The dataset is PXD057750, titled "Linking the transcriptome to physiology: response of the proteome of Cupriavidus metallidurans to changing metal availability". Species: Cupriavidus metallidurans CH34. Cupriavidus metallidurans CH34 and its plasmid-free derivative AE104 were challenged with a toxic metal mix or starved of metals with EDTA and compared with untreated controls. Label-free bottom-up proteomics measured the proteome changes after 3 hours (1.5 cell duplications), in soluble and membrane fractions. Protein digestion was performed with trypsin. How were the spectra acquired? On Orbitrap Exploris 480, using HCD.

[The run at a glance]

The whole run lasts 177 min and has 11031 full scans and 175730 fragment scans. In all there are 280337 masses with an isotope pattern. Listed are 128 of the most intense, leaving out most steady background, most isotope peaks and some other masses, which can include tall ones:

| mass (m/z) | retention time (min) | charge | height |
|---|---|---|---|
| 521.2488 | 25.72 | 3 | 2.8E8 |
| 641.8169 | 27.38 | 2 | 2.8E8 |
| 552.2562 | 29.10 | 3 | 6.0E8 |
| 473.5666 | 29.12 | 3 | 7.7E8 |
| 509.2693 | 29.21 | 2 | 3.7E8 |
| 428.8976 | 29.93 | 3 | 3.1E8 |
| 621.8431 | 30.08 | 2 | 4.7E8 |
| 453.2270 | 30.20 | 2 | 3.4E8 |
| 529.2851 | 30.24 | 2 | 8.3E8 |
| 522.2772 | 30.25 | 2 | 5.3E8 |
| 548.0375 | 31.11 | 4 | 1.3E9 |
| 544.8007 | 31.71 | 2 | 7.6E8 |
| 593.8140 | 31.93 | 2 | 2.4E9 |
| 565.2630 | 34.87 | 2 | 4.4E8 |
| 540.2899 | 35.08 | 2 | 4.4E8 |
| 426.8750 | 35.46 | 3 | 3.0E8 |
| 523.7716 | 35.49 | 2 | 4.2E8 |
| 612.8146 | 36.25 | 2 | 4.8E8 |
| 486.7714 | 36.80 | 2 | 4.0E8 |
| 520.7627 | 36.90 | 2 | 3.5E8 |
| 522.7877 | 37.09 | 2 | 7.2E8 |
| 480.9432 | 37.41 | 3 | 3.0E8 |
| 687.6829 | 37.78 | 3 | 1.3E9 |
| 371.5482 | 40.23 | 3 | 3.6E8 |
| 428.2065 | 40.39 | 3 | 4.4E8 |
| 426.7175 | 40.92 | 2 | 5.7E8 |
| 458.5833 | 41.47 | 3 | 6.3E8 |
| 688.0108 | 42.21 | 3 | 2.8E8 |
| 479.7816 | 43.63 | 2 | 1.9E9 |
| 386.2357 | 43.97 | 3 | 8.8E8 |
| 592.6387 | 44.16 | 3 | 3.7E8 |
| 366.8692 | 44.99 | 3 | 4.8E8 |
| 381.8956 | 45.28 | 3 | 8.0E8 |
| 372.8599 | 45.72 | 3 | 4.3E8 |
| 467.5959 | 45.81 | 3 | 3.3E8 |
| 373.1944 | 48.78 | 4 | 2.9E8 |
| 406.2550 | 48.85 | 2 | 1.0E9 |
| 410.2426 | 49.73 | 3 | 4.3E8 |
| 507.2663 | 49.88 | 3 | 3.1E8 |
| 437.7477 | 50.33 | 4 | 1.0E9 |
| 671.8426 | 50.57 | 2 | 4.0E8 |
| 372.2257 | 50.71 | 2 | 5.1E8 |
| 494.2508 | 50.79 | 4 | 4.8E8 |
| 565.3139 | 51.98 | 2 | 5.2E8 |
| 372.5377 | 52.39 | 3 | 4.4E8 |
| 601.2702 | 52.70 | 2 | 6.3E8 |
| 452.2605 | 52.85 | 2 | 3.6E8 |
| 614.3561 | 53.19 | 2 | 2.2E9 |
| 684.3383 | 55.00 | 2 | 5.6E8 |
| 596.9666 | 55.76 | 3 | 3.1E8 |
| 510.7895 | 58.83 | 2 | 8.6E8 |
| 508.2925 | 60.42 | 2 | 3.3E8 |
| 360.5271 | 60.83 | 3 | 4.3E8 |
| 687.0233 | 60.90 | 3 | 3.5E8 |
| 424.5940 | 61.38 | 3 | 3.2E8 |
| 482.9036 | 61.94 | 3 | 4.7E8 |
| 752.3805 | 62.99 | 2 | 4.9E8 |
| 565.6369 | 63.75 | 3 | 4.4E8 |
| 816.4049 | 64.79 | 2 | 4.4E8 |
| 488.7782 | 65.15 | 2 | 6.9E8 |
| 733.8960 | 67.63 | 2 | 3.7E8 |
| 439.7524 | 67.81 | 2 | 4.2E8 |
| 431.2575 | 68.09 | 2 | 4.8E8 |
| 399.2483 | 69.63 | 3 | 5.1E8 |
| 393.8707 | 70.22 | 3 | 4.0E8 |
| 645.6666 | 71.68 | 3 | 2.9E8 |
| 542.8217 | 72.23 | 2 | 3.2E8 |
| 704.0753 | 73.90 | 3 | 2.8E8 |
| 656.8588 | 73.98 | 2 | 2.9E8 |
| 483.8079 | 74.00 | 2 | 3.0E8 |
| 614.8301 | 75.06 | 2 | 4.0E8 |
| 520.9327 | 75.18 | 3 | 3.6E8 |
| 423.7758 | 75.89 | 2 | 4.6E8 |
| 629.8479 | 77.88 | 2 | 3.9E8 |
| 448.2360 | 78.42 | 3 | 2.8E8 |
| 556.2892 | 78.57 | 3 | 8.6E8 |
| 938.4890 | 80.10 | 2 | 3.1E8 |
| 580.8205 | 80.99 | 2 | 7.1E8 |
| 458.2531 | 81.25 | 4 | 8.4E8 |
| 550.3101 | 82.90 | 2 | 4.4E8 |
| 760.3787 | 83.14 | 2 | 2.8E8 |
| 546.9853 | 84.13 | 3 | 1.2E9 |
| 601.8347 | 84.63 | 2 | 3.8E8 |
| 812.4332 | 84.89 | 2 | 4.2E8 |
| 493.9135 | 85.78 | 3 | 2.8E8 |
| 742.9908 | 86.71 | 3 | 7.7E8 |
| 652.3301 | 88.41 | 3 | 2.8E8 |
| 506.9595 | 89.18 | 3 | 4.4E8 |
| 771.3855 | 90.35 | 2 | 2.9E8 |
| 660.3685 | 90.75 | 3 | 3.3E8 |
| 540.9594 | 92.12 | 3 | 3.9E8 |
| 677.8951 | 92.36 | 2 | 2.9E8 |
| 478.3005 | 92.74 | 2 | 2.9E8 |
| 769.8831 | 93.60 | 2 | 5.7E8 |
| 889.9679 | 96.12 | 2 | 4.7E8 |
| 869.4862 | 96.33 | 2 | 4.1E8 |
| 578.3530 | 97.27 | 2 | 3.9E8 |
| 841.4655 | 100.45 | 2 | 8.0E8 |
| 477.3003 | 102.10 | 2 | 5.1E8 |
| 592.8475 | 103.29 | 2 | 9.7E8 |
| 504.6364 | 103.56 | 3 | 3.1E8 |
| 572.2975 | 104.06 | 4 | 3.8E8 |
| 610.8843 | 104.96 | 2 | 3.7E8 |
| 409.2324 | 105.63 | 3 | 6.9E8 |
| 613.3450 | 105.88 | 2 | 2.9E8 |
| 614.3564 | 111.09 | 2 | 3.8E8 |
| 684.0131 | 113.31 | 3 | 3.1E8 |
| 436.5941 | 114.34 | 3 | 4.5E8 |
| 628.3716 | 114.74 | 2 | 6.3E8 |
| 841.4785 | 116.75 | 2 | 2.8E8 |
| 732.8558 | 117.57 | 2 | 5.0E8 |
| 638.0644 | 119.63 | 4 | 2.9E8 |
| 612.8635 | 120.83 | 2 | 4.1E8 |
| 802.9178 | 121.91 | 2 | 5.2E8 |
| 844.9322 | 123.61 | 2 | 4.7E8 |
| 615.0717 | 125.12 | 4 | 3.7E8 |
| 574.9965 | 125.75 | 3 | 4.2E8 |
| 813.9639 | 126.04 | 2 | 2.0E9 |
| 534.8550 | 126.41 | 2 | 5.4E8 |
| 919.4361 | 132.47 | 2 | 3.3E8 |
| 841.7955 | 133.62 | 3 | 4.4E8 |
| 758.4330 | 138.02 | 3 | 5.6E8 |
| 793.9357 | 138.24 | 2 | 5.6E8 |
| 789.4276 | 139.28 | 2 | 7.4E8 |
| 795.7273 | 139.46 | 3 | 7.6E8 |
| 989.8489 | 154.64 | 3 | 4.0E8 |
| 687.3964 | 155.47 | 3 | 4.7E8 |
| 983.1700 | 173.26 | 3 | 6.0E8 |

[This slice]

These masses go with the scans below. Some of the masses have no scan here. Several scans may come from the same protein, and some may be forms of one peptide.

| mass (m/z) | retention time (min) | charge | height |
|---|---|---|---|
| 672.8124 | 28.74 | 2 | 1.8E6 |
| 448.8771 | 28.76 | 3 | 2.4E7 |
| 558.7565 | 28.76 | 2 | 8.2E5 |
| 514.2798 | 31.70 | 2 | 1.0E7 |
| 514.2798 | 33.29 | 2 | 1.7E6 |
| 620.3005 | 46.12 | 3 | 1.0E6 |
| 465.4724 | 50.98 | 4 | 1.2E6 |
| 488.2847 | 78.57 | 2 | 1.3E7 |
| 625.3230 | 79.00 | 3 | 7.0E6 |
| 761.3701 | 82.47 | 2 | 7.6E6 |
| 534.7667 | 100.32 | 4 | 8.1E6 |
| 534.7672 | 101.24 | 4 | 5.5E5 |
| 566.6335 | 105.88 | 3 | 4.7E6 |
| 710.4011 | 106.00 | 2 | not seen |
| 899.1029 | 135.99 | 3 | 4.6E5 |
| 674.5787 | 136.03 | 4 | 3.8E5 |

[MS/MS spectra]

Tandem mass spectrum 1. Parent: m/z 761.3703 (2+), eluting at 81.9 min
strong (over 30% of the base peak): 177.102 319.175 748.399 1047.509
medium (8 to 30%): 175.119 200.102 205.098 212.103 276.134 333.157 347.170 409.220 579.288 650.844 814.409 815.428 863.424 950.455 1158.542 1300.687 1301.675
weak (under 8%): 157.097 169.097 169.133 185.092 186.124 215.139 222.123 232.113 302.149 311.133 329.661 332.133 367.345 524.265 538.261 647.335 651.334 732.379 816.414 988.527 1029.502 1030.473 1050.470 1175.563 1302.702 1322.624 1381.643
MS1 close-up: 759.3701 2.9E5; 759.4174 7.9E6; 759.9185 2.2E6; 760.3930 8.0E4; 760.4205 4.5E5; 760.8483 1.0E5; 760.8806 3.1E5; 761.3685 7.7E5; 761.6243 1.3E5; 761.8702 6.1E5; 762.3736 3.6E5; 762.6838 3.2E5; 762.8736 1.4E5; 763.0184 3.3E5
Fragment assignments: 175.119 (y1 +R) | 409.220 (y3 +FS) | 538.261 (y4 +E) | 748.399 (y6 +PI) | 863.424 (y7 +D) | 950.455 (y8 +S) | 1047.509 (y9 +P) | 524.265 (y9++) | 1175.563 (y10 +Q) | 1322.624 (y11 +F) | 200.102 (b3 +AAG) | 347.170 (b4 +F) | 1029.502 (y9-H2O) | 1030.473 (y9-NH3) | 1158.542 (y10-NH3) | 579.288 (y10-H2O++) | 319.175 (a4) | 157.097 (int(PS-CO)) | 177.102 (int(GF-CO)) | 185.092 (int(PS)) | 205.098 (int(GF)) | 276.134 (int(FQ)) | 333.157 (int(GFQ))
Putative IDs:
1. AAGFQPSDPIEFSR, 0.99

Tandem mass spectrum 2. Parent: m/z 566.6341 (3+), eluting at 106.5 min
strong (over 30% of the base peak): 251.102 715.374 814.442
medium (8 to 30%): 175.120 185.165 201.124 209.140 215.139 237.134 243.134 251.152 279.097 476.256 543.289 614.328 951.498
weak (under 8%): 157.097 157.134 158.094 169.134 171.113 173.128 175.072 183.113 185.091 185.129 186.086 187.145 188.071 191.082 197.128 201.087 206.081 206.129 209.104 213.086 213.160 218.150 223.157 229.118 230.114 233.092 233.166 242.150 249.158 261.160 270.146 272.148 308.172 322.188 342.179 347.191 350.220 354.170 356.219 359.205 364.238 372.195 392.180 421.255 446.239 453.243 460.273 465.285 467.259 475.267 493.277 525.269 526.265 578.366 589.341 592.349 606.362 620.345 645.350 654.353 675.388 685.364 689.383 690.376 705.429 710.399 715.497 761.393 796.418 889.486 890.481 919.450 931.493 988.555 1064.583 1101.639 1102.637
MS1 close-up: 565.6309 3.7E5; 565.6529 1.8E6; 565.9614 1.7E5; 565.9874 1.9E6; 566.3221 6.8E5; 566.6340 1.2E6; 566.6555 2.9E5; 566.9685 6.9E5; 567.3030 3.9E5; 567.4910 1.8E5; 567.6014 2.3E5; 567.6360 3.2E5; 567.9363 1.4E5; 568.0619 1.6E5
Fragment assignments: 175.120 (y1 +R) | 359.205 (y3 +PS) | 446.239 (y4 +S) | 543.289 (y5 +P) | 272.148 (y5++) | 614.328 (y6 +A) | 715.374 (y7 +T) | 814.442 (y8 +V) | 951.498 (y9 +H) | 476.256 (y9++) | 1064.583 (y10 +L) | 589.341 (y11++ +L) | 710.399 (y13++ +LE) | 279.097 (b2 +DY) | 392.180 (b3 +L) | 158.094 (y1-NH3) | 342.179 (y3-NH3) | 525.269 (y5-H2O) | 526.265 (y5-NH3) | 796.418 (y8-H2O) | 645.350 (y12-NH3++) | 251.102 (a2) | 157.097 (int(PS-CO)) | 173.128 (int(VT-CO)) | 183.113 (int(VT-H2O)) | 185.091 (int(PS)) | 201.124 (int(VT)) | 209.140 (int(HV-CO)) | 215.139 (int(LE-CO)) | 223.157 (int(LH-CO)) | 237.134 (int(HV)) | 243.134 (int(LE)) | 251.152 (int(LH)) | 270.146 (int(TAP)) | 350.220 (int(LHV)) | 356.219 (int(LEL)) | 364.238 (int(LLH)) | 493.277 (int(ELLH))
Putative IDs:
1. DYLELLHVTAPSPSR, 0.99

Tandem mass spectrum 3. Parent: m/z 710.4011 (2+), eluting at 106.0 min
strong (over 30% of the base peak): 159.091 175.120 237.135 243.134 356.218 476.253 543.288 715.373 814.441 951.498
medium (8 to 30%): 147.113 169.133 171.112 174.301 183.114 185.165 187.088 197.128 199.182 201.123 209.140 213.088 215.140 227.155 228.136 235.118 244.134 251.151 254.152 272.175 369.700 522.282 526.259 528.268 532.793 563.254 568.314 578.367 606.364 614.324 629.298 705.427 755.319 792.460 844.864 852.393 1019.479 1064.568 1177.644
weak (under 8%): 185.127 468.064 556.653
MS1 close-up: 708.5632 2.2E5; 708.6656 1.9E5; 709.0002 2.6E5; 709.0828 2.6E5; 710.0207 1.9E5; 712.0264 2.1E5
Compared with scan 2, the neutral mass is about 278.09 Da lighter. Shared peaks include scan 2's y1, y5, y6, y7, y8, y9 and y9++.
Fragment assignments: 175.120 (y1 +R) | 543.288 (y5) | 614.324 (y6 +A) | 715.373 (y7 +T) | 814.441 (y8 +V) | 951.498 (y9 +H) | 476.253 (y9++) | 532.793 (y10++ +L) | 243.134 (b2 +LE) | 356.218 (b3 +L) | 606.364 (b5 +LH) | 705.427 (b6 +V) | 526.259 (y5-NH3) | 215.140 (a2) | 578.367 (a5) | 183.114 (int(VT-H2O)) | 201.123 (int(VT)) | 209.140 (int(HV-CO)) | 237.135 (int(HV)) | 251.151 (int(LH)) | 244.134 (b2 iso1)
Putative IDs:
1. LELLHVTAPSPSR, 0.99

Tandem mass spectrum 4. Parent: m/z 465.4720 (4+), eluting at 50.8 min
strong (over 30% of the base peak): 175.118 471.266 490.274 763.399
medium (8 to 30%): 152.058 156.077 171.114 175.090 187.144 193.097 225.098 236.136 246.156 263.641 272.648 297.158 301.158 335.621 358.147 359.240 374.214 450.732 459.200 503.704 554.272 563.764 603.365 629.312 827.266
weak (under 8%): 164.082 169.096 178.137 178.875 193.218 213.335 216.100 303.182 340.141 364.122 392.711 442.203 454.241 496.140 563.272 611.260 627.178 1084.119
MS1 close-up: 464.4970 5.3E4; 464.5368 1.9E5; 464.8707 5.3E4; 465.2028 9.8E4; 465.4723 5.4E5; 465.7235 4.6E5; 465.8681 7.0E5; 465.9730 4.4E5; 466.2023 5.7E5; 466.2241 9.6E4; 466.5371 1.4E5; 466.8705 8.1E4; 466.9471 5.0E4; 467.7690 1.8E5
Fragment assignments: 175.118 (y1 +R) | 246.156 (y2 +A) | 359.240 (y3 +L) | 490.274 (y4 +M) | 603.365 (y5 +I) | 763.399 (y6 +C[+57.0215]) | 450.732 (y7++ +H) | 358.147 (b3 +GYH) | 459.200 (b4 +T) | 629.312 (b6 +LG) | 563.764 (y9-NH3++) | 340.141 (b3-H2O) | 554.272 (b5-H2O) | 193.097 (a2) | 171.114 (int(LG)) | 216.100 (int(SQ))
Putative IDs:
1. GYHTLGSQN[+0.9840]HC[+57.0215]IMLAR, 0.70
2. GYHTLGSQ[+0.9840]NHC[+57.0215]IMLAR, 0.20

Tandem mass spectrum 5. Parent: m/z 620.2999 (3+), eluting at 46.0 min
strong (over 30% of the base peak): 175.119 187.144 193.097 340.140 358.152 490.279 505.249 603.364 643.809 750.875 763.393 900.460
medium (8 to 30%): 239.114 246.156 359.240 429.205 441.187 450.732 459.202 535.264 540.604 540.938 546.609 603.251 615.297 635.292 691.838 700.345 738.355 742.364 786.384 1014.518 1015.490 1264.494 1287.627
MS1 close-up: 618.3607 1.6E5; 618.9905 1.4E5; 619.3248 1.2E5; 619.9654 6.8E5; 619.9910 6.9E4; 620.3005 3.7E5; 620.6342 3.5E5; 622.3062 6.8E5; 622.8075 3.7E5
Fragment assignments: 175.119 (y1 +R) | 246.156 (y2 +A) | 359.240 (y3 +L) | 490.279 (y4 +M) | 603.364 (y5 +I) | 763.393 (y6 +C[+57.0215]) | 900.460 (y7 +H) | 450.732 (y7++) | 615.297 (y10++ +SQN) | 643.809 (y11++ +G) | 700.345 (y12++ +L) | 750.875 (y13++ +T) | 358.152 (b3 +GYH) | 459.202 (b4 +T) | 635.292 (y11-NH3++) | 691.838 (y12-NH3++) | 742.364 (y13-NH3++) | 340.140 (b3-H2O) | 441.187 (b4-H2O) | 193.097 (a2) | 239.114 (int(HT))
Putative IDs:
1. GYHTLGSQNHC[+57.0215]IMLAR at M+1, 0.99

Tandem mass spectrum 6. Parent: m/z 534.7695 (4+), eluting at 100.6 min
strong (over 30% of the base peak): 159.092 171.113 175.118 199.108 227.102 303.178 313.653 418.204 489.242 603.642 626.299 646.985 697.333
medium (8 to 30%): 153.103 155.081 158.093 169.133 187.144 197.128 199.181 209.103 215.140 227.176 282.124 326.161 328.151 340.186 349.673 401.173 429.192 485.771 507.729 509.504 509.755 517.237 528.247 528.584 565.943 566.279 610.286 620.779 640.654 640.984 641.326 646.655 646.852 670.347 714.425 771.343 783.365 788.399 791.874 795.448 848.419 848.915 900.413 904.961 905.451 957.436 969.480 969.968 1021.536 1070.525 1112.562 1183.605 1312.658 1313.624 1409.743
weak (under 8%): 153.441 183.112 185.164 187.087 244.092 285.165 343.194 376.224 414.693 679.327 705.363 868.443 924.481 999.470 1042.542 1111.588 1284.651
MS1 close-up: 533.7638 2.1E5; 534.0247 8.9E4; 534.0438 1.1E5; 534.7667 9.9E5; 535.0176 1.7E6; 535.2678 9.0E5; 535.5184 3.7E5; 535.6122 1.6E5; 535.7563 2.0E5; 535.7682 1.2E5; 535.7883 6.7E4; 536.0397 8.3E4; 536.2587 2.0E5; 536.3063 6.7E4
Fragment assignments: 175.118 (y1 +R) | 303.178 (y3 +GA) | 418.204 (y4 +N[+0.9840]) | 489.242 (y5 +A) | 626.299 (y6 +H) | 313.653 (y6++) | 697.333 (y7 +A) | 414.693 (y8++ +M) | 507.729 (y9++ +W) | 620.779 (y11++ +PE) | 791.874 (y13++ +WR) | 528.247 (y13+++) | 848.419 (y14++ +L) | 565.943 (y14+++) | 904.961 (y15++ +L) | 603.642 (y15+++) | 969.480 (y16++ +E) | 646.655 (y16+++) | 509.504 (y17++++ +P) | 199.108 (b2 +TP) | 328.151 (b3 +E) | 158.093 (y1-NH3) | 285.165 (y3-H2O) | 401.173 (y4-NH3) | 783.365 (y13-NH3++) | 171.113 (a2) | 199.181 (int(LL-CO)) | 209.103 (int(AH)) | 227.102 (int(PE)) | 227.176 (int(LL)) | 244.092 (int(AN[+0.9840]G)) | 340.186 (int(PEL)) | 795.448 (int(PELLWR)) | 159.092 (immonium W) | 509.755 (y17++++ iso1) | 528.584 (y13+++ iso1) | 566.279 (y14+++ iso1) | 646.985 (y16+++ iso1) | 848.915 (y14++ iso1)
Putative IDs:
1. TPELLWRPEWMAHAN[+0.9840]GAR, 0.90

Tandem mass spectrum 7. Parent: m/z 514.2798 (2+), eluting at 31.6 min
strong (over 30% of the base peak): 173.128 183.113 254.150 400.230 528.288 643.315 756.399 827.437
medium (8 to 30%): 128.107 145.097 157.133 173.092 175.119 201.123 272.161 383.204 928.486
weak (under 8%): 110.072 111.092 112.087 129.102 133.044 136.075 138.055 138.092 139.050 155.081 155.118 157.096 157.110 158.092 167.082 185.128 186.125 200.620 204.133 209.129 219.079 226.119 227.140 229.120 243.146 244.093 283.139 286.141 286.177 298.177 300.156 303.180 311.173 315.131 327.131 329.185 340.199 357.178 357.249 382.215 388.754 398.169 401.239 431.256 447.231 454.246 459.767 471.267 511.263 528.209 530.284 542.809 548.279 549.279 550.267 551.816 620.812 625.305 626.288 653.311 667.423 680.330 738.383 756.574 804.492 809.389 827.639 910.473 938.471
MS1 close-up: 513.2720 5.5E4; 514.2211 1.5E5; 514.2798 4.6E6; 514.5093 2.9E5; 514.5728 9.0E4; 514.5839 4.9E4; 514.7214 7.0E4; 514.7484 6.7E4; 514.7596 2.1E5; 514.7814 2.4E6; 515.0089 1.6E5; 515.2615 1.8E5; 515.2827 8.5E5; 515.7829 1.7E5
Fragment assignments: 175.119 (y1 +R) | 303.180 (y3 +GA) | 400.230 (y4 +P) | 471.267 (y5 +A) | 528.288 (y6 +G) | 643.315 (y7 +D) | 756.399 (y8 +L) | 827.437 (y9 +A) | 928.486 (y10 +T) | 201.123 (b2 +VT) | 272.161 (b3 +A) | 157.110 (y1-H2O) | 158.092 (y1-NH3) | 383.204 (y4-NH3) | 511.263 (y6-NH3) | 625.305 (y7-H2O) | 626.288 (y7-NH3) | 738.383 (y8-H2O) | 910.473 (y10-H2O) | 183.113 (b2-H2O) | 254.150 (b3-H2O) | 173.128 (a2) | 145.097 (int(TA-CO)) | 155.081 (int(PG)) | 157.133 (int(AL-CO)) | 173.092 (int(TA)) | 185.128 (int(AL)) | 226.119 (int(GAP)) | 229.120 (int(LD)) | 244.093 (int(DGA)) | 283.139 (int(GAPG)) | 286.141 (int(LDG)) | 286.177 (int(TAL)) | 300.156 (int(ALD)) | 357.178 (int(ALDG)) | 112.087 (immonium R-NH3)
Putative IDs:
1. VTALDGAPGAR, 0.99

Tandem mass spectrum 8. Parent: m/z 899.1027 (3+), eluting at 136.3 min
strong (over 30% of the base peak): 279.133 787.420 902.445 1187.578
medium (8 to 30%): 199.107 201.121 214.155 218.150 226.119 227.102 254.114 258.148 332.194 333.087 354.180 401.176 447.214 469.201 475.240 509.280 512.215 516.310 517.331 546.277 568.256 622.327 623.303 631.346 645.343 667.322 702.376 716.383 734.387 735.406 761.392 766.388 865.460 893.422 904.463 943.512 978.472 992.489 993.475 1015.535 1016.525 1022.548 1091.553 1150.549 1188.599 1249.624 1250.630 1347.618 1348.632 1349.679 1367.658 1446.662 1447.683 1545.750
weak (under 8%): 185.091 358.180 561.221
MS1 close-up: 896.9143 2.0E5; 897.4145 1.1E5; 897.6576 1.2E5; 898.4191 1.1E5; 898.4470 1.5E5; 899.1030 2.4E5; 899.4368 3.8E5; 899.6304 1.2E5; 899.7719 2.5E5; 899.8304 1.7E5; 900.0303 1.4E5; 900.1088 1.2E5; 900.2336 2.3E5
Fragment assignments: 475.240 (y3 +NWR) | 546.277 (y4 +A) | 645.343 (y5 +V) | 716.383 (y6 +A) | 787.420 (y7 +A) | 902.445 (y8 +D) | 1015.535 (y9 +L) | 1187.578 (y11 +GD) | 1347.618 (y12 +C[+57.0215]) | 1446.662 (y13 +V) | 1545.750 (y14 +V) | 258.148 (b3 +SGL) | 1150.549 (b11) | 1249.624 (b12 +V) | 893.422 (precursor-NH3+++) | 333.087 (int(C[+57.0215]GD)) | 667.322 (int(PFDHAV)) | 1250.630 (b12 iso1) | 1348.632 (y12 iso1)
Putative IDs:
1. SGLPEPFDHAVVVC[+57.0215]GDLDAAVANWR, 0.99

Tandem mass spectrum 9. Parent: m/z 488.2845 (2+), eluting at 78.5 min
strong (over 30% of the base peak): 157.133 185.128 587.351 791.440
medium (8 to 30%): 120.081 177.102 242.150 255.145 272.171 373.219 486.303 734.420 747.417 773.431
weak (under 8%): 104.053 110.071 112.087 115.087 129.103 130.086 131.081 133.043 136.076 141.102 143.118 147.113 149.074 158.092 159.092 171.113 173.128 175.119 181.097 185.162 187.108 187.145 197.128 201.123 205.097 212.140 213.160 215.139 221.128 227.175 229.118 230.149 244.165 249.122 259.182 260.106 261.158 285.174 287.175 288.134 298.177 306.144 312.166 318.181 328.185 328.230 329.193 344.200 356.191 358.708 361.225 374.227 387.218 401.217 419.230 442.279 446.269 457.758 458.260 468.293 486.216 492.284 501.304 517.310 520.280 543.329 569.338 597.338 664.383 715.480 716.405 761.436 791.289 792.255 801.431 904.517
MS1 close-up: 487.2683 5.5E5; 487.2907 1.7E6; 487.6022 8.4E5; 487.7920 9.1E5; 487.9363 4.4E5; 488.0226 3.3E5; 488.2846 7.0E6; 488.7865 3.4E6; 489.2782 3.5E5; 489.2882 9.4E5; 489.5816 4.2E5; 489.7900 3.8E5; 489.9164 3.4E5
Fragment assignments: 175.119 (y1 +R) | 272.171 (y2 +P) | 373.219 (y3 +T) | 486.303 (y4 +L) | 587.351 (y5 +T) | 734.420 (y6 +F) | 791.440 (y7 +G) | 904.517 (y8 +L) | 185.128 (b2 +AL) | 242.150 (b3 +G) | 158.092 (y1-NH3) | 255.145 (y2-NH3) | 356.191 (y3-NH3) | 468.293 (y4-H2O) | 569.338 (y5-H2O) | 285.174 (y5-H2O++) | 716.405 (y6-H2O) | 358.708 (y6-H2O++) | 773.431 (y7-H2O) | 387.218 (y7-H2O++) | 157.133 (a2) | 143.118 (int(LG-CO)) | 171.113 (int(LG)) | 177.102 (int(GF-CO)) | 187.145 (int(TL-CO)) | 197.128 (int(TL-H2O)) | 205.097 (int(GF)) | 215.139 (int(TL)) | 221.128 (int(FT-CO)) | 249.122 (int(FT)) | 288.134 (int(GFT-H2O)) | 306.144 (int(GFT)) | 318.181 (int(LGF)) | 419.230 (int(LGFT)) | 112.087 (immonium R-NH3) | 120.081 (immonium F)
Putative IDs:
1. ALGFTLTPR, 0.99

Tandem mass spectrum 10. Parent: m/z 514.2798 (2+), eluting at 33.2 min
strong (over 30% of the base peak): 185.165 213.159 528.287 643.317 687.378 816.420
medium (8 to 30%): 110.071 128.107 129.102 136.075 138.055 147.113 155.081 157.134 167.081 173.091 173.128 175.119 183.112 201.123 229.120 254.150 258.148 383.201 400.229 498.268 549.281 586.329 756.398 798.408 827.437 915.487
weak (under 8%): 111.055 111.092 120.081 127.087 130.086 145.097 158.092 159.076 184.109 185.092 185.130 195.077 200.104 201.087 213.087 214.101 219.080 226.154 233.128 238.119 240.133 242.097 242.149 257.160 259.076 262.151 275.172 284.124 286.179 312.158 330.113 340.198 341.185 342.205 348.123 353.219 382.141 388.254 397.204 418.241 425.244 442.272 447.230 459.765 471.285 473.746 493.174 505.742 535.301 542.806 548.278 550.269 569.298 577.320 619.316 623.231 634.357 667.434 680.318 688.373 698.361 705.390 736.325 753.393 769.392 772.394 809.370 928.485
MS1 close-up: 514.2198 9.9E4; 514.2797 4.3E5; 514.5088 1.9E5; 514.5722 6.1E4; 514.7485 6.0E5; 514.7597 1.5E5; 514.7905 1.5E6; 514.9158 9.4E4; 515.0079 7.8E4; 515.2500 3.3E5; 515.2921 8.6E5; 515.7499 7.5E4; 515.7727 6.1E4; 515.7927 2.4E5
The same precursor as scan 7, but 2 min later. Recurring here: that scan's b2, y1, y4, y6, y7, y8, y9 and y10.
Fragment assignments: 175.119 (y1 +R) | 400.229 (y4 +PGA) | 528.287 (y6 +GA) | 643.317 (y7 +D) | 756.398 (y8 +L) | 827.437 (y9 +A) | 928.485 (y10 +T) | 201.123 (b2 +VT) | 158.092 (y1-NH3) | 383.201 (y4-NH3) | 183.112 (b2-H2O) | 254.150 (b3-H2O) | 173.128 (a2)
Putative IDs:
1. VTALDGAPGAR, 0.99

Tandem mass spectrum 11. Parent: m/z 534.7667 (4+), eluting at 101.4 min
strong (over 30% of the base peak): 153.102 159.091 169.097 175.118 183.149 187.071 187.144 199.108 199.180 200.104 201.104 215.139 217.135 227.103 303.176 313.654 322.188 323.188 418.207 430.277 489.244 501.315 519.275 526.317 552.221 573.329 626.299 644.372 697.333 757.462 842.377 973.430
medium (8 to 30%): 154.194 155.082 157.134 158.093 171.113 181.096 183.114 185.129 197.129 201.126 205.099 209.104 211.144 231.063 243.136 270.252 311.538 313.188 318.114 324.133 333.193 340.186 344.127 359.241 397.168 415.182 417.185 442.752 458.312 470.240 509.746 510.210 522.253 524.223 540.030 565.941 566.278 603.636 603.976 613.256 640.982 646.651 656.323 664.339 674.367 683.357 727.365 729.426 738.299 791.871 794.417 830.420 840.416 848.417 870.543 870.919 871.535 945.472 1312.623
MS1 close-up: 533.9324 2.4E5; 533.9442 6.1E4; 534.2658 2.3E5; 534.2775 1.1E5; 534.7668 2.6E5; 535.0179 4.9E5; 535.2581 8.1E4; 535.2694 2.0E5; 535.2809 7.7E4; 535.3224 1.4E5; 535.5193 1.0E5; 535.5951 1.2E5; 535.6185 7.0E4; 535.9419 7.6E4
The same precursor as scan 6. Recurring here: that scan's y6, y6++, y7, y13++, y14++, y14+++, y15+++ and y16+++.
Fragment assignments: 175.118 (y1 +R) | 303.176 (y3 +GA) | 418.207 (y4 +N[+0.9840]) | 489.244 (y5 +A) | 626.299 (y6 +H) | 313.654 (y6++) | 697.333 (y7 +A) | 791.871 (y13++) | 848.417 (y14++ +L) | 565.941 (y14+++) | 603.636 (y15+++ +L) | 646.651 (y16+++ +E) | 199.108 (b2 +TP) | 158.093 (y1-NH3) | 181.096 (b2-H2O) | 171.113 (a2) | 340.186 (int(PEL)) | 159.091 (immonium W) | 566.278 (y14+++ iso1) | 603.976 (y15+++ iso1)
Putative IDs:
1. TPELLWRPEWMAHAN[+0.9840]GAR, 0.99

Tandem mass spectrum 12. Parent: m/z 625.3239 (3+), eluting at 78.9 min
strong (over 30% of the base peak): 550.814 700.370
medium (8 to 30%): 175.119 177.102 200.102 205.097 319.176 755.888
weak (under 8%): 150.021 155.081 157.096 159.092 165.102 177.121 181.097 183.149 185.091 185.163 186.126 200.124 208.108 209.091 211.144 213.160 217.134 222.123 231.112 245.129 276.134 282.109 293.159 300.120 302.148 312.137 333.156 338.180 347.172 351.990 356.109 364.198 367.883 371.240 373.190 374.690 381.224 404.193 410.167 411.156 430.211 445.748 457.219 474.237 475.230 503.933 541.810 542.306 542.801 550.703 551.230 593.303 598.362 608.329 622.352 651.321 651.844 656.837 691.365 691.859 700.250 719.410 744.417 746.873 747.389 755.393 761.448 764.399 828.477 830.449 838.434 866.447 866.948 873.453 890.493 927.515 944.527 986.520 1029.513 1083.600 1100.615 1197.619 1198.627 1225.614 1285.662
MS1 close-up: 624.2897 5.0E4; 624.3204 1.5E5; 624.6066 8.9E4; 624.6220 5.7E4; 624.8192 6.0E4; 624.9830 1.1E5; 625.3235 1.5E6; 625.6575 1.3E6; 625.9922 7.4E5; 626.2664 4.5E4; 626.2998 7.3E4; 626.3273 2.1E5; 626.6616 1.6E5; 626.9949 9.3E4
Compared with scan 1, the neutral mass is about 352.22 Da heavier. The peaks in common include that scan's b3, b4 and y1. Moved by the same mass, divided by the ion's charge: that scan's y3 to 761.448 (y6 here), y4 to 890.493 (y7 here), y6 to 1100.615 (y9 here), y9++ to 700.370 (y12++ here).
Fragment assignments: 175.119 (y1 +R) | 371.240 (y3 +PV) | 186.126 (y3++) | 761.448 (y6 +FSR) | 381.224 (y6++) | 890.493 (y7 +E) | 445.748 (y7++) | 1100.615 (y9 +PI) | 550.814 (y9++) | 608.329 (y10++ +D) | 651.844 (y11++ +S) | 700.370 (y12++ +P) | 764.399 (y13++ +Q) | 866.447 (y15++ +GF) | 200.102 (b3 +AAG) | 347.172 (b4 +F) | 475.230 (b5 +Q) | 744.417 (y6-NH3) | 873.453 (y7-NH3) | 1083.600 (y9-NH3) | 541.810 (y9-H2O++) | 542.306 (y9-NH3++) | 1198.627 (y10-NH3) | 1285.662 (y11-NH3) | 691.365 (y12-H2O++) | 691.859 (y12-NH3++) | 755.393 (y13-H2O++) | 755.888 (y13-NH3++) | 457.219 (b5-H2O) | 319.176 (a4) | 157.096 (int(PS-CO)) | 177.102 (int(GF-CO)) | 183.149 (int(PI-CO)) | 185.091 (int(PS)) | 205.097 (int(GF)) | 211.144 (int(PI)) | 276.134 (int(FQ)) | 282.109 (int(PSD-H2O)) | 300.120 (int(PSD)) | 333.156 (int(GFQ)) | 373.190 (int(FQP)) | 404.193 (int(AGFQ)) | 430.211 (int(GFQP)) | 866.948 (y15++ iso1)
Putative IDs:
1. AAGFQPSDPIEFSRPVR, 0.99

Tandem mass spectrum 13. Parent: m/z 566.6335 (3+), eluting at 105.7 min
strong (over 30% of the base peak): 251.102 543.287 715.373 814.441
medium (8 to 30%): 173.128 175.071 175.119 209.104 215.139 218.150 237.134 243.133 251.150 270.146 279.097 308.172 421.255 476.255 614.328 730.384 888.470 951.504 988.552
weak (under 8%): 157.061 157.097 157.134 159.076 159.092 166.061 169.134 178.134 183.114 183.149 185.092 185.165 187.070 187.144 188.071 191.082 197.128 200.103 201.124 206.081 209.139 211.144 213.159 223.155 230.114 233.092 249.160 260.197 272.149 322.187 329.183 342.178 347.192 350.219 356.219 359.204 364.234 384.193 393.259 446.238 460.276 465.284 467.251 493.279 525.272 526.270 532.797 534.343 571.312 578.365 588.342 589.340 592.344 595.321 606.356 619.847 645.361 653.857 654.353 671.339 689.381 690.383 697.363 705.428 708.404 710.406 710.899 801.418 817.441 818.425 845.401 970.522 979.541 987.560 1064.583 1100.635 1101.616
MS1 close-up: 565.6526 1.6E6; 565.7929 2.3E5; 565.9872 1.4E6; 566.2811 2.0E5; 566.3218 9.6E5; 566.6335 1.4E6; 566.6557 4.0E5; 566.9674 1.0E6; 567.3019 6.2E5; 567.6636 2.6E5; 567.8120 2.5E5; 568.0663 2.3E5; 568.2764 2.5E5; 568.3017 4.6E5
The same precursor as scan 2. The peaks in common include that scan's y6, y7, y8, y9, y9++, y10, y11++ and y13++.
Fragment assignments: 175.119 (y1 +R) | 359.204 (y3 +PS) | 446.238 (y4 +S) | 543.287 (y5 +P) | 272.149 (y5++) | 614.328 (y6 +A) | 715.373 (y7 +T) | 814.441 (y8 +V) | 951.504 (y9 +H) | 476.255 (y9++) | 1064.583 (y10 +L) | 532.797 (y10++) | 589.340 (y11++ +L) | 653.857 (y12++ +E) | 710.406 (y13++ +L) | 279.097 (b2 +DY) | 342.178 (y3-NH3) | 525.272 (y5-H2O) | 526.270 (y5-NH3) | 697.363 (y7-H2O) | 467.251 (y9-H2O++) | 251.102 (a2) | 157.097 (int(PS-CO)) | 173.128 (int(VT-CO)) | 183.114 (int(VT-H2O)) | 185.092 (int(PS)) | 201.124 (int(VT)) | 209.139 (int(HV-CO)) | 215.139 (int(LE-CO)) | 223.155 (int(LH-CO)) | 237.134 (int(HV)) | 243.133 (int(LE)) | 251.150 (int(LH)) | 270.146 (int(TAP)) | 350.219 (int(LHV)) | 356.219 (int(LEL)) | 364.234 (int(LLH)) | 493.279 (int(ELLH)) | 654.353 (y12++ iso1)
Putative IDs:
1. DYLELLHVTAPSPSR, 0.99
Likely also present: SSLVAHLVAQTQLEAK/3 at m/z 565.65, with 175.071 (b2) | 218.150 (y2) | 347.192 (y3) | 460.276 (y4) | 595.321 (b6) | 689.381 (y6) | 708.404 (b7) | 817.441 (y7) | 1100.635 (y10)

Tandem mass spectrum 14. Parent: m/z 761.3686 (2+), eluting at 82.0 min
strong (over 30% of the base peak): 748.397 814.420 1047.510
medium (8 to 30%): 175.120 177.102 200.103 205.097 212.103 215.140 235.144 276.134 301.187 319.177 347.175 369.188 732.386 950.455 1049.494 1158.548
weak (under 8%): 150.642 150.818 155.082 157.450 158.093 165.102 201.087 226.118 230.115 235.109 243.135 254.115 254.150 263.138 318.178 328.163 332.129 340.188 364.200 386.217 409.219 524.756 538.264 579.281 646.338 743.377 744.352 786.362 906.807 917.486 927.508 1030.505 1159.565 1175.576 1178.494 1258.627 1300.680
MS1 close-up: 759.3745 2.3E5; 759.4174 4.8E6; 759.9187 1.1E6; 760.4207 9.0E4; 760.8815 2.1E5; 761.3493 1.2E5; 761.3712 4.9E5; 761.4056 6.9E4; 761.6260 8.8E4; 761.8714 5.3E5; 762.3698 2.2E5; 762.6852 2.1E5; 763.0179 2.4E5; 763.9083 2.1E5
Same precursor as scan 1 and at about the same time. Shared peaks include scan 1's b4, y1, y3, y4, y6, y8, y9 and y10.
Fragment assignments: 175.120 (y1 +R) | 409.219 (y3 +FS) | 538.264 (y4 +E) | 748.397 (y6 +PI) | 950.455 (y8 +SD) | 1047.510 (y9 +P) | 1175.576 (y10 +Q) | 200.103 (b3 +AAG) | 347.175 (b4 +F) | 158.093 (y1-NH3) | 1158.548 (y10-NH3) | 579.281 (y10-H2O++) | 319.177 (a4) | 177.102 (int(GF-CO)) | 205.097 (int(GF)) | 215.140 (int(IE-CO)) | 226.118 (int(QP)) | 235.109 (int(FS)) | 243.135 (int(IE)) | 276.134 (int(FQ)) | 340.188 (int(PIE))
Putative IDs:
1. AAGFQPSDPIEFSR, 0.99

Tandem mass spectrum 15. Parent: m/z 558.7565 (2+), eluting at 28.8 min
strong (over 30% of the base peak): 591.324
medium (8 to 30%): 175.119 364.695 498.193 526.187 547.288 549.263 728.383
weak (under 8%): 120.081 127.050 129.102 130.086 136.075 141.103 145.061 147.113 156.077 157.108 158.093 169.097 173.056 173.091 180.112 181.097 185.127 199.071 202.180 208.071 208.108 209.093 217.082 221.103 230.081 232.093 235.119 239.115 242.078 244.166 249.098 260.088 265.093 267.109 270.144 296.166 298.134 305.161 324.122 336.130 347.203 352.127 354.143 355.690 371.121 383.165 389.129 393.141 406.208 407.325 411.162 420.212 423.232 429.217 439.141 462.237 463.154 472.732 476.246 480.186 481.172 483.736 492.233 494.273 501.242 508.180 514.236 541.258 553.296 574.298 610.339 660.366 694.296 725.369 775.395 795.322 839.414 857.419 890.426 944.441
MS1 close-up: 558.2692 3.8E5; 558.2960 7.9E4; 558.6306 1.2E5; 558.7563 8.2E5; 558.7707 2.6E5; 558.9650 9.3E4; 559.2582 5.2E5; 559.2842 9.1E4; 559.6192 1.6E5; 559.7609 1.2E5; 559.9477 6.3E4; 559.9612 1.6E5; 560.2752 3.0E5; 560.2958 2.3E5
Fragment assignments: 175.119 (y1 +R) | 423.232 (y3 +TF) | 494.273 (y4 +A) | 591.324 (y5 +P) | 296.166 (y5++) | 728.383 (y6 +H) | 364.695 (y6++) | 857.419 (y7 +E) | 429.217 (y7++) | 944.441 (y8 +S) | 472.732 (y8++) | 501.242 (y9++ +G) | 173.056 (b2 +DG) | 260.088 (b3 +S) | 389.129 (b4 +E) | 526.187 (b5 +H) | 795.322 (b8 +PAT) | 157.108 (y1-H2O) | 158.093 (y1-NH3) | 305.161 (y2-NH3) | 406.208 (y3-NH3) | 574.298 (y5-NH3) | 355.690 (y6-H2O++) | 839.414 (y7-H2O) | 420.212 (y7-H2O++) | 492.233 (y9-H2O++) | 242.078 (b3-H2O) | 371.121 (b4-H2O) | 508.180 (b5-H2O) | 145.061 (a2) | 232.093 (a3) | 498.193 (a5) | 141.103 (int(PA-CO)) | 169.097 (int(PA)) | 173.091 (int(AT)) | 199.071 (int(SE-H2O)) | 217.082 (int(SE)) | 235.119 (int(HP)) | 239.115 (int(EH-CO)) | 249.098 (int(EH-H2O)) | 267.109 (int(EH)) | 270.144 (int(PAT)) | 336.130 (int(SEH-H2O)) | 354.143 (int(SEH)) | 411.162 (int(GSEH)) | 120.081 (immonium F)
Putative IDs:
1. DGSEHPATFR, 0.99

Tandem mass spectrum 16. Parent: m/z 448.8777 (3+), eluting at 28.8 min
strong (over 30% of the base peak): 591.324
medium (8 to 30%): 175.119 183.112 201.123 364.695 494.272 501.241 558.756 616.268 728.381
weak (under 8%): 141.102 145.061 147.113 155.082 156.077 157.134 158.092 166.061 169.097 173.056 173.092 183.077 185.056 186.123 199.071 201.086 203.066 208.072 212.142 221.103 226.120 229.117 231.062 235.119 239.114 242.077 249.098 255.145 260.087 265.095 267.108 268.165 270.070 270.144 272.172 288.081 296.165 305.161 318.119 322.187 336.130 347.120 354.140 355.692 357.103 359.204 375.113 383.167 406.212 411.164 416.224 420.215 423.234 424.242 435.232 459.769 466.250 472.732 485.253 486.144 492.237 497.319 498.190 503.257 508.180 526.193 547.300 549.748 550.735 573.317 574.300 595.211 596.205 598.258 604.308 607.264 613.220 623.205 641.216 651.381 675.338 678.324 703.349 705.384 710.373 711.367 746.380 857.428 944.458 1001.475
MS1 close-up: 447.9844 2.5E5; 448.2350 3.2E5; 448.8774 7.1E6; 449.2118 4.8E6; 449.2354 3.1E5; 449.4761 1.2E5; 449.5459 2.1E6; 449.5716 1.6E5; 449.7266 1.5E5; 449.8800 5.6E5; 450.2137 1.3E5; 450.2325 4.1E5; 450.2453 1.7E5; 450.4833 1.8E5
Against scan 15, the neutral mass is about 228.11 Da heavier. The two peak together, so the shorter may have broken off the longer in the ion source. The peaks in common include scan 15's y5, y5++, y6, y6++, y7, y8, y8++ and y9++.
Fragment assignments: 175.119 (y1 +R) | 322.187 (y2 +F) | 423.234 (y3 +T) | 494.272 (y4 +A) | 591.324 (y5 +P) | 296.165 (y5++) | 728.381 (y6 +H) | 364.695 (y6++) | 857.428 (y7 +E) | 944.458 (y8 +S) | 472.732 (y8++) | 1001.475 (y9 +G) | 501.241 (y9++) | 558.756 (y10++ +D) | 616.268 (y11++ +D) | 229.117 (b2 +LD) | 158.092 (y1-NH3) | 305.161 (y2-NH3) | 406.212 (y3-NH3) | 573.317 (y5-H2O) | 574.300 (y5-NH3) | 710.373 (y6-H2O) | 355.692 (y6-H2O++) | 420.215 (y7-H2O++) | 492.237 (y9-H2O++) | 549.748 (y10-H2O++) | 607.264 (y11-H2O++) | 201.123 (a2) | 141.102 (int(PA-CO)) | 145.061 (int(GS)) | 155.082 (int(AT-H2O)) | 169.097 (int(PA)) | 173.056 (int(DG)) | 173.092 (int(AT)) | 203.066 (int(DD-CO)) | 231.062 (int(DD)) | 235.119 (int(HP)) | 239.114 (int(EH-CO)) | 242.077 (int(DGS-H2O)) | 249.098 (int(EH-H2O)) | 260.087 (int(DGS)) | 267.108 (int(EH)) | 270.144 (int(PAT)) | 288.081 (int(DDG)) | 336.130 (int(SEH-H2O)) | 354.140 (int(SEH)) | 375.113 (int(DDGS)) | 411.164 (int(GSEH))
Putative IDs:
1. LDDGSEHPATFR, 0.99

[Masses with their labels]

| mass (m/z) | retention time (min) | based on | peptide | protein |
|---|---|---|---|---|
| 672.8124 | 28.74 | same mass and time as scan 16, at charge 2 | LDDGSEHPATFR | Glyoxalase (Bleomycin resistance protein), dioxygenase superfamily (Q1LJB3) |
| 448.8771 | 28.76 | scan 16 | LDDGSEHPATFR | Glyoxalase (Bleomycin resistance protein), dioxygenase superfamily (Q1LJB3) |
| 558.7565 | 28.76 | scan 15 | DGSEHPATFR | Glyoxalase (Bleomycin resistance protein), dioxygenase superfamily (Q1LJB3) |
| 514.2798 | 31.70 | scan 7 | VTALDGAPGAR | Glyoxalase (Bleomycin resistance protein), dioxygenase superfamily (Q1LJB3) |
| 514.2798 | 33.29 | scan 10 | VTALDGAPGAR | Glyoxalase (Bleomycin resistance protein), dioxygenase superfamily (Q1LJB3) |
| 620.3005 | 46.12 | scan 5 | GYHTLGSQNHC[+57.0215]IMLAR at M+1 | Glyoxalase (Bleomycin resistance protein), dioxygenase superfamily (Q1LJB3) |
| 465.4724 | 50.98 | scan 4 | GYHTLGSQN[+0.9840]HC[+57.0215]IMLAR (uncertain) | Glyoxalase (Bleomycin resistance protein), dioxygenase superfamily (Q1LJB3) |
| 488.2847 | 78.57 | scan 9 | ALGFTLTPR | Glyoxalase (Bleomycin resistance protein), dioxygenase superfamily (Q1LJB3) |
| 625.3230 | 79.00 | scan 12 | AAGFQPSDPIEFSRPVR | Glyoxalase (Bleomycin resistance protein), dioxygenase superfamily (Q1LJB3) |
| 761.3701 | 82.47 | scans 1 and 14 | AAGFQPSDPIEFSR | Glyoxalase (Bleomycin resistance protein), dioxygenase superfamily (Q1LJB3) |
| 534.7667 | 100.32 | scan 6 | TPELLWRPEWMAHAN[+0.9840]GAR | Glyoxalase (Bleomycin resistance protein), dioxygenase superfamily (Q1LJB3) |
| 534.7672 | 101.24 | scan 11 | TPELLWRPEWMAHAN[+0.9840]GAR | Glyoxalase (Bleomycin resistance protein), dioxygenase superfamily (Q1LJB3) |
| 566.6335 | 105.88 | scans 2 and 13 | DYLELLHVTAPSPSR | Glyoxalase (Bleomycin resistance protein), dioxygenase superfamily (Q1LJB3) |
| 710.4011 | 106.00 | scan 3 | LELLHVTAPSPSR | Glyoxalase (Bleomycin resistance protein), dioxygenase superfamily (Q1LJB3) |
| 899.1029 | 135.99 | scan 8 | SGLPEPFDHAVVVC[+57.0215]GDLDAAVANWR | Glyoxalase (Bleomycin resistance protein), dioxygenase superfamily (Q1LJB3) |
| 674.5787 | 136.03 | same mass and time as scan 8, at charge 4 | SGLPEPFDHAVVVC[+57.0215]GDLDAAVANWR | Glyoxalase (Bleomycin resistance protein), dioxygenase superfamily (Q1LJB3) |

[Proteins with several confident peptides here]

- Scans 1, 2, 3, 4, 5, 6, 7, 8, 9, 10, 11, 12, 13, 14, 15 and 16: 11 peptides of Glyoxalase (Bleomycin resistance protein), dioxygenase superfamily (Rmet_2890, Q1LJB3). These scans cover residues 2-66, 98-137 and 145-162 of its 281 residues.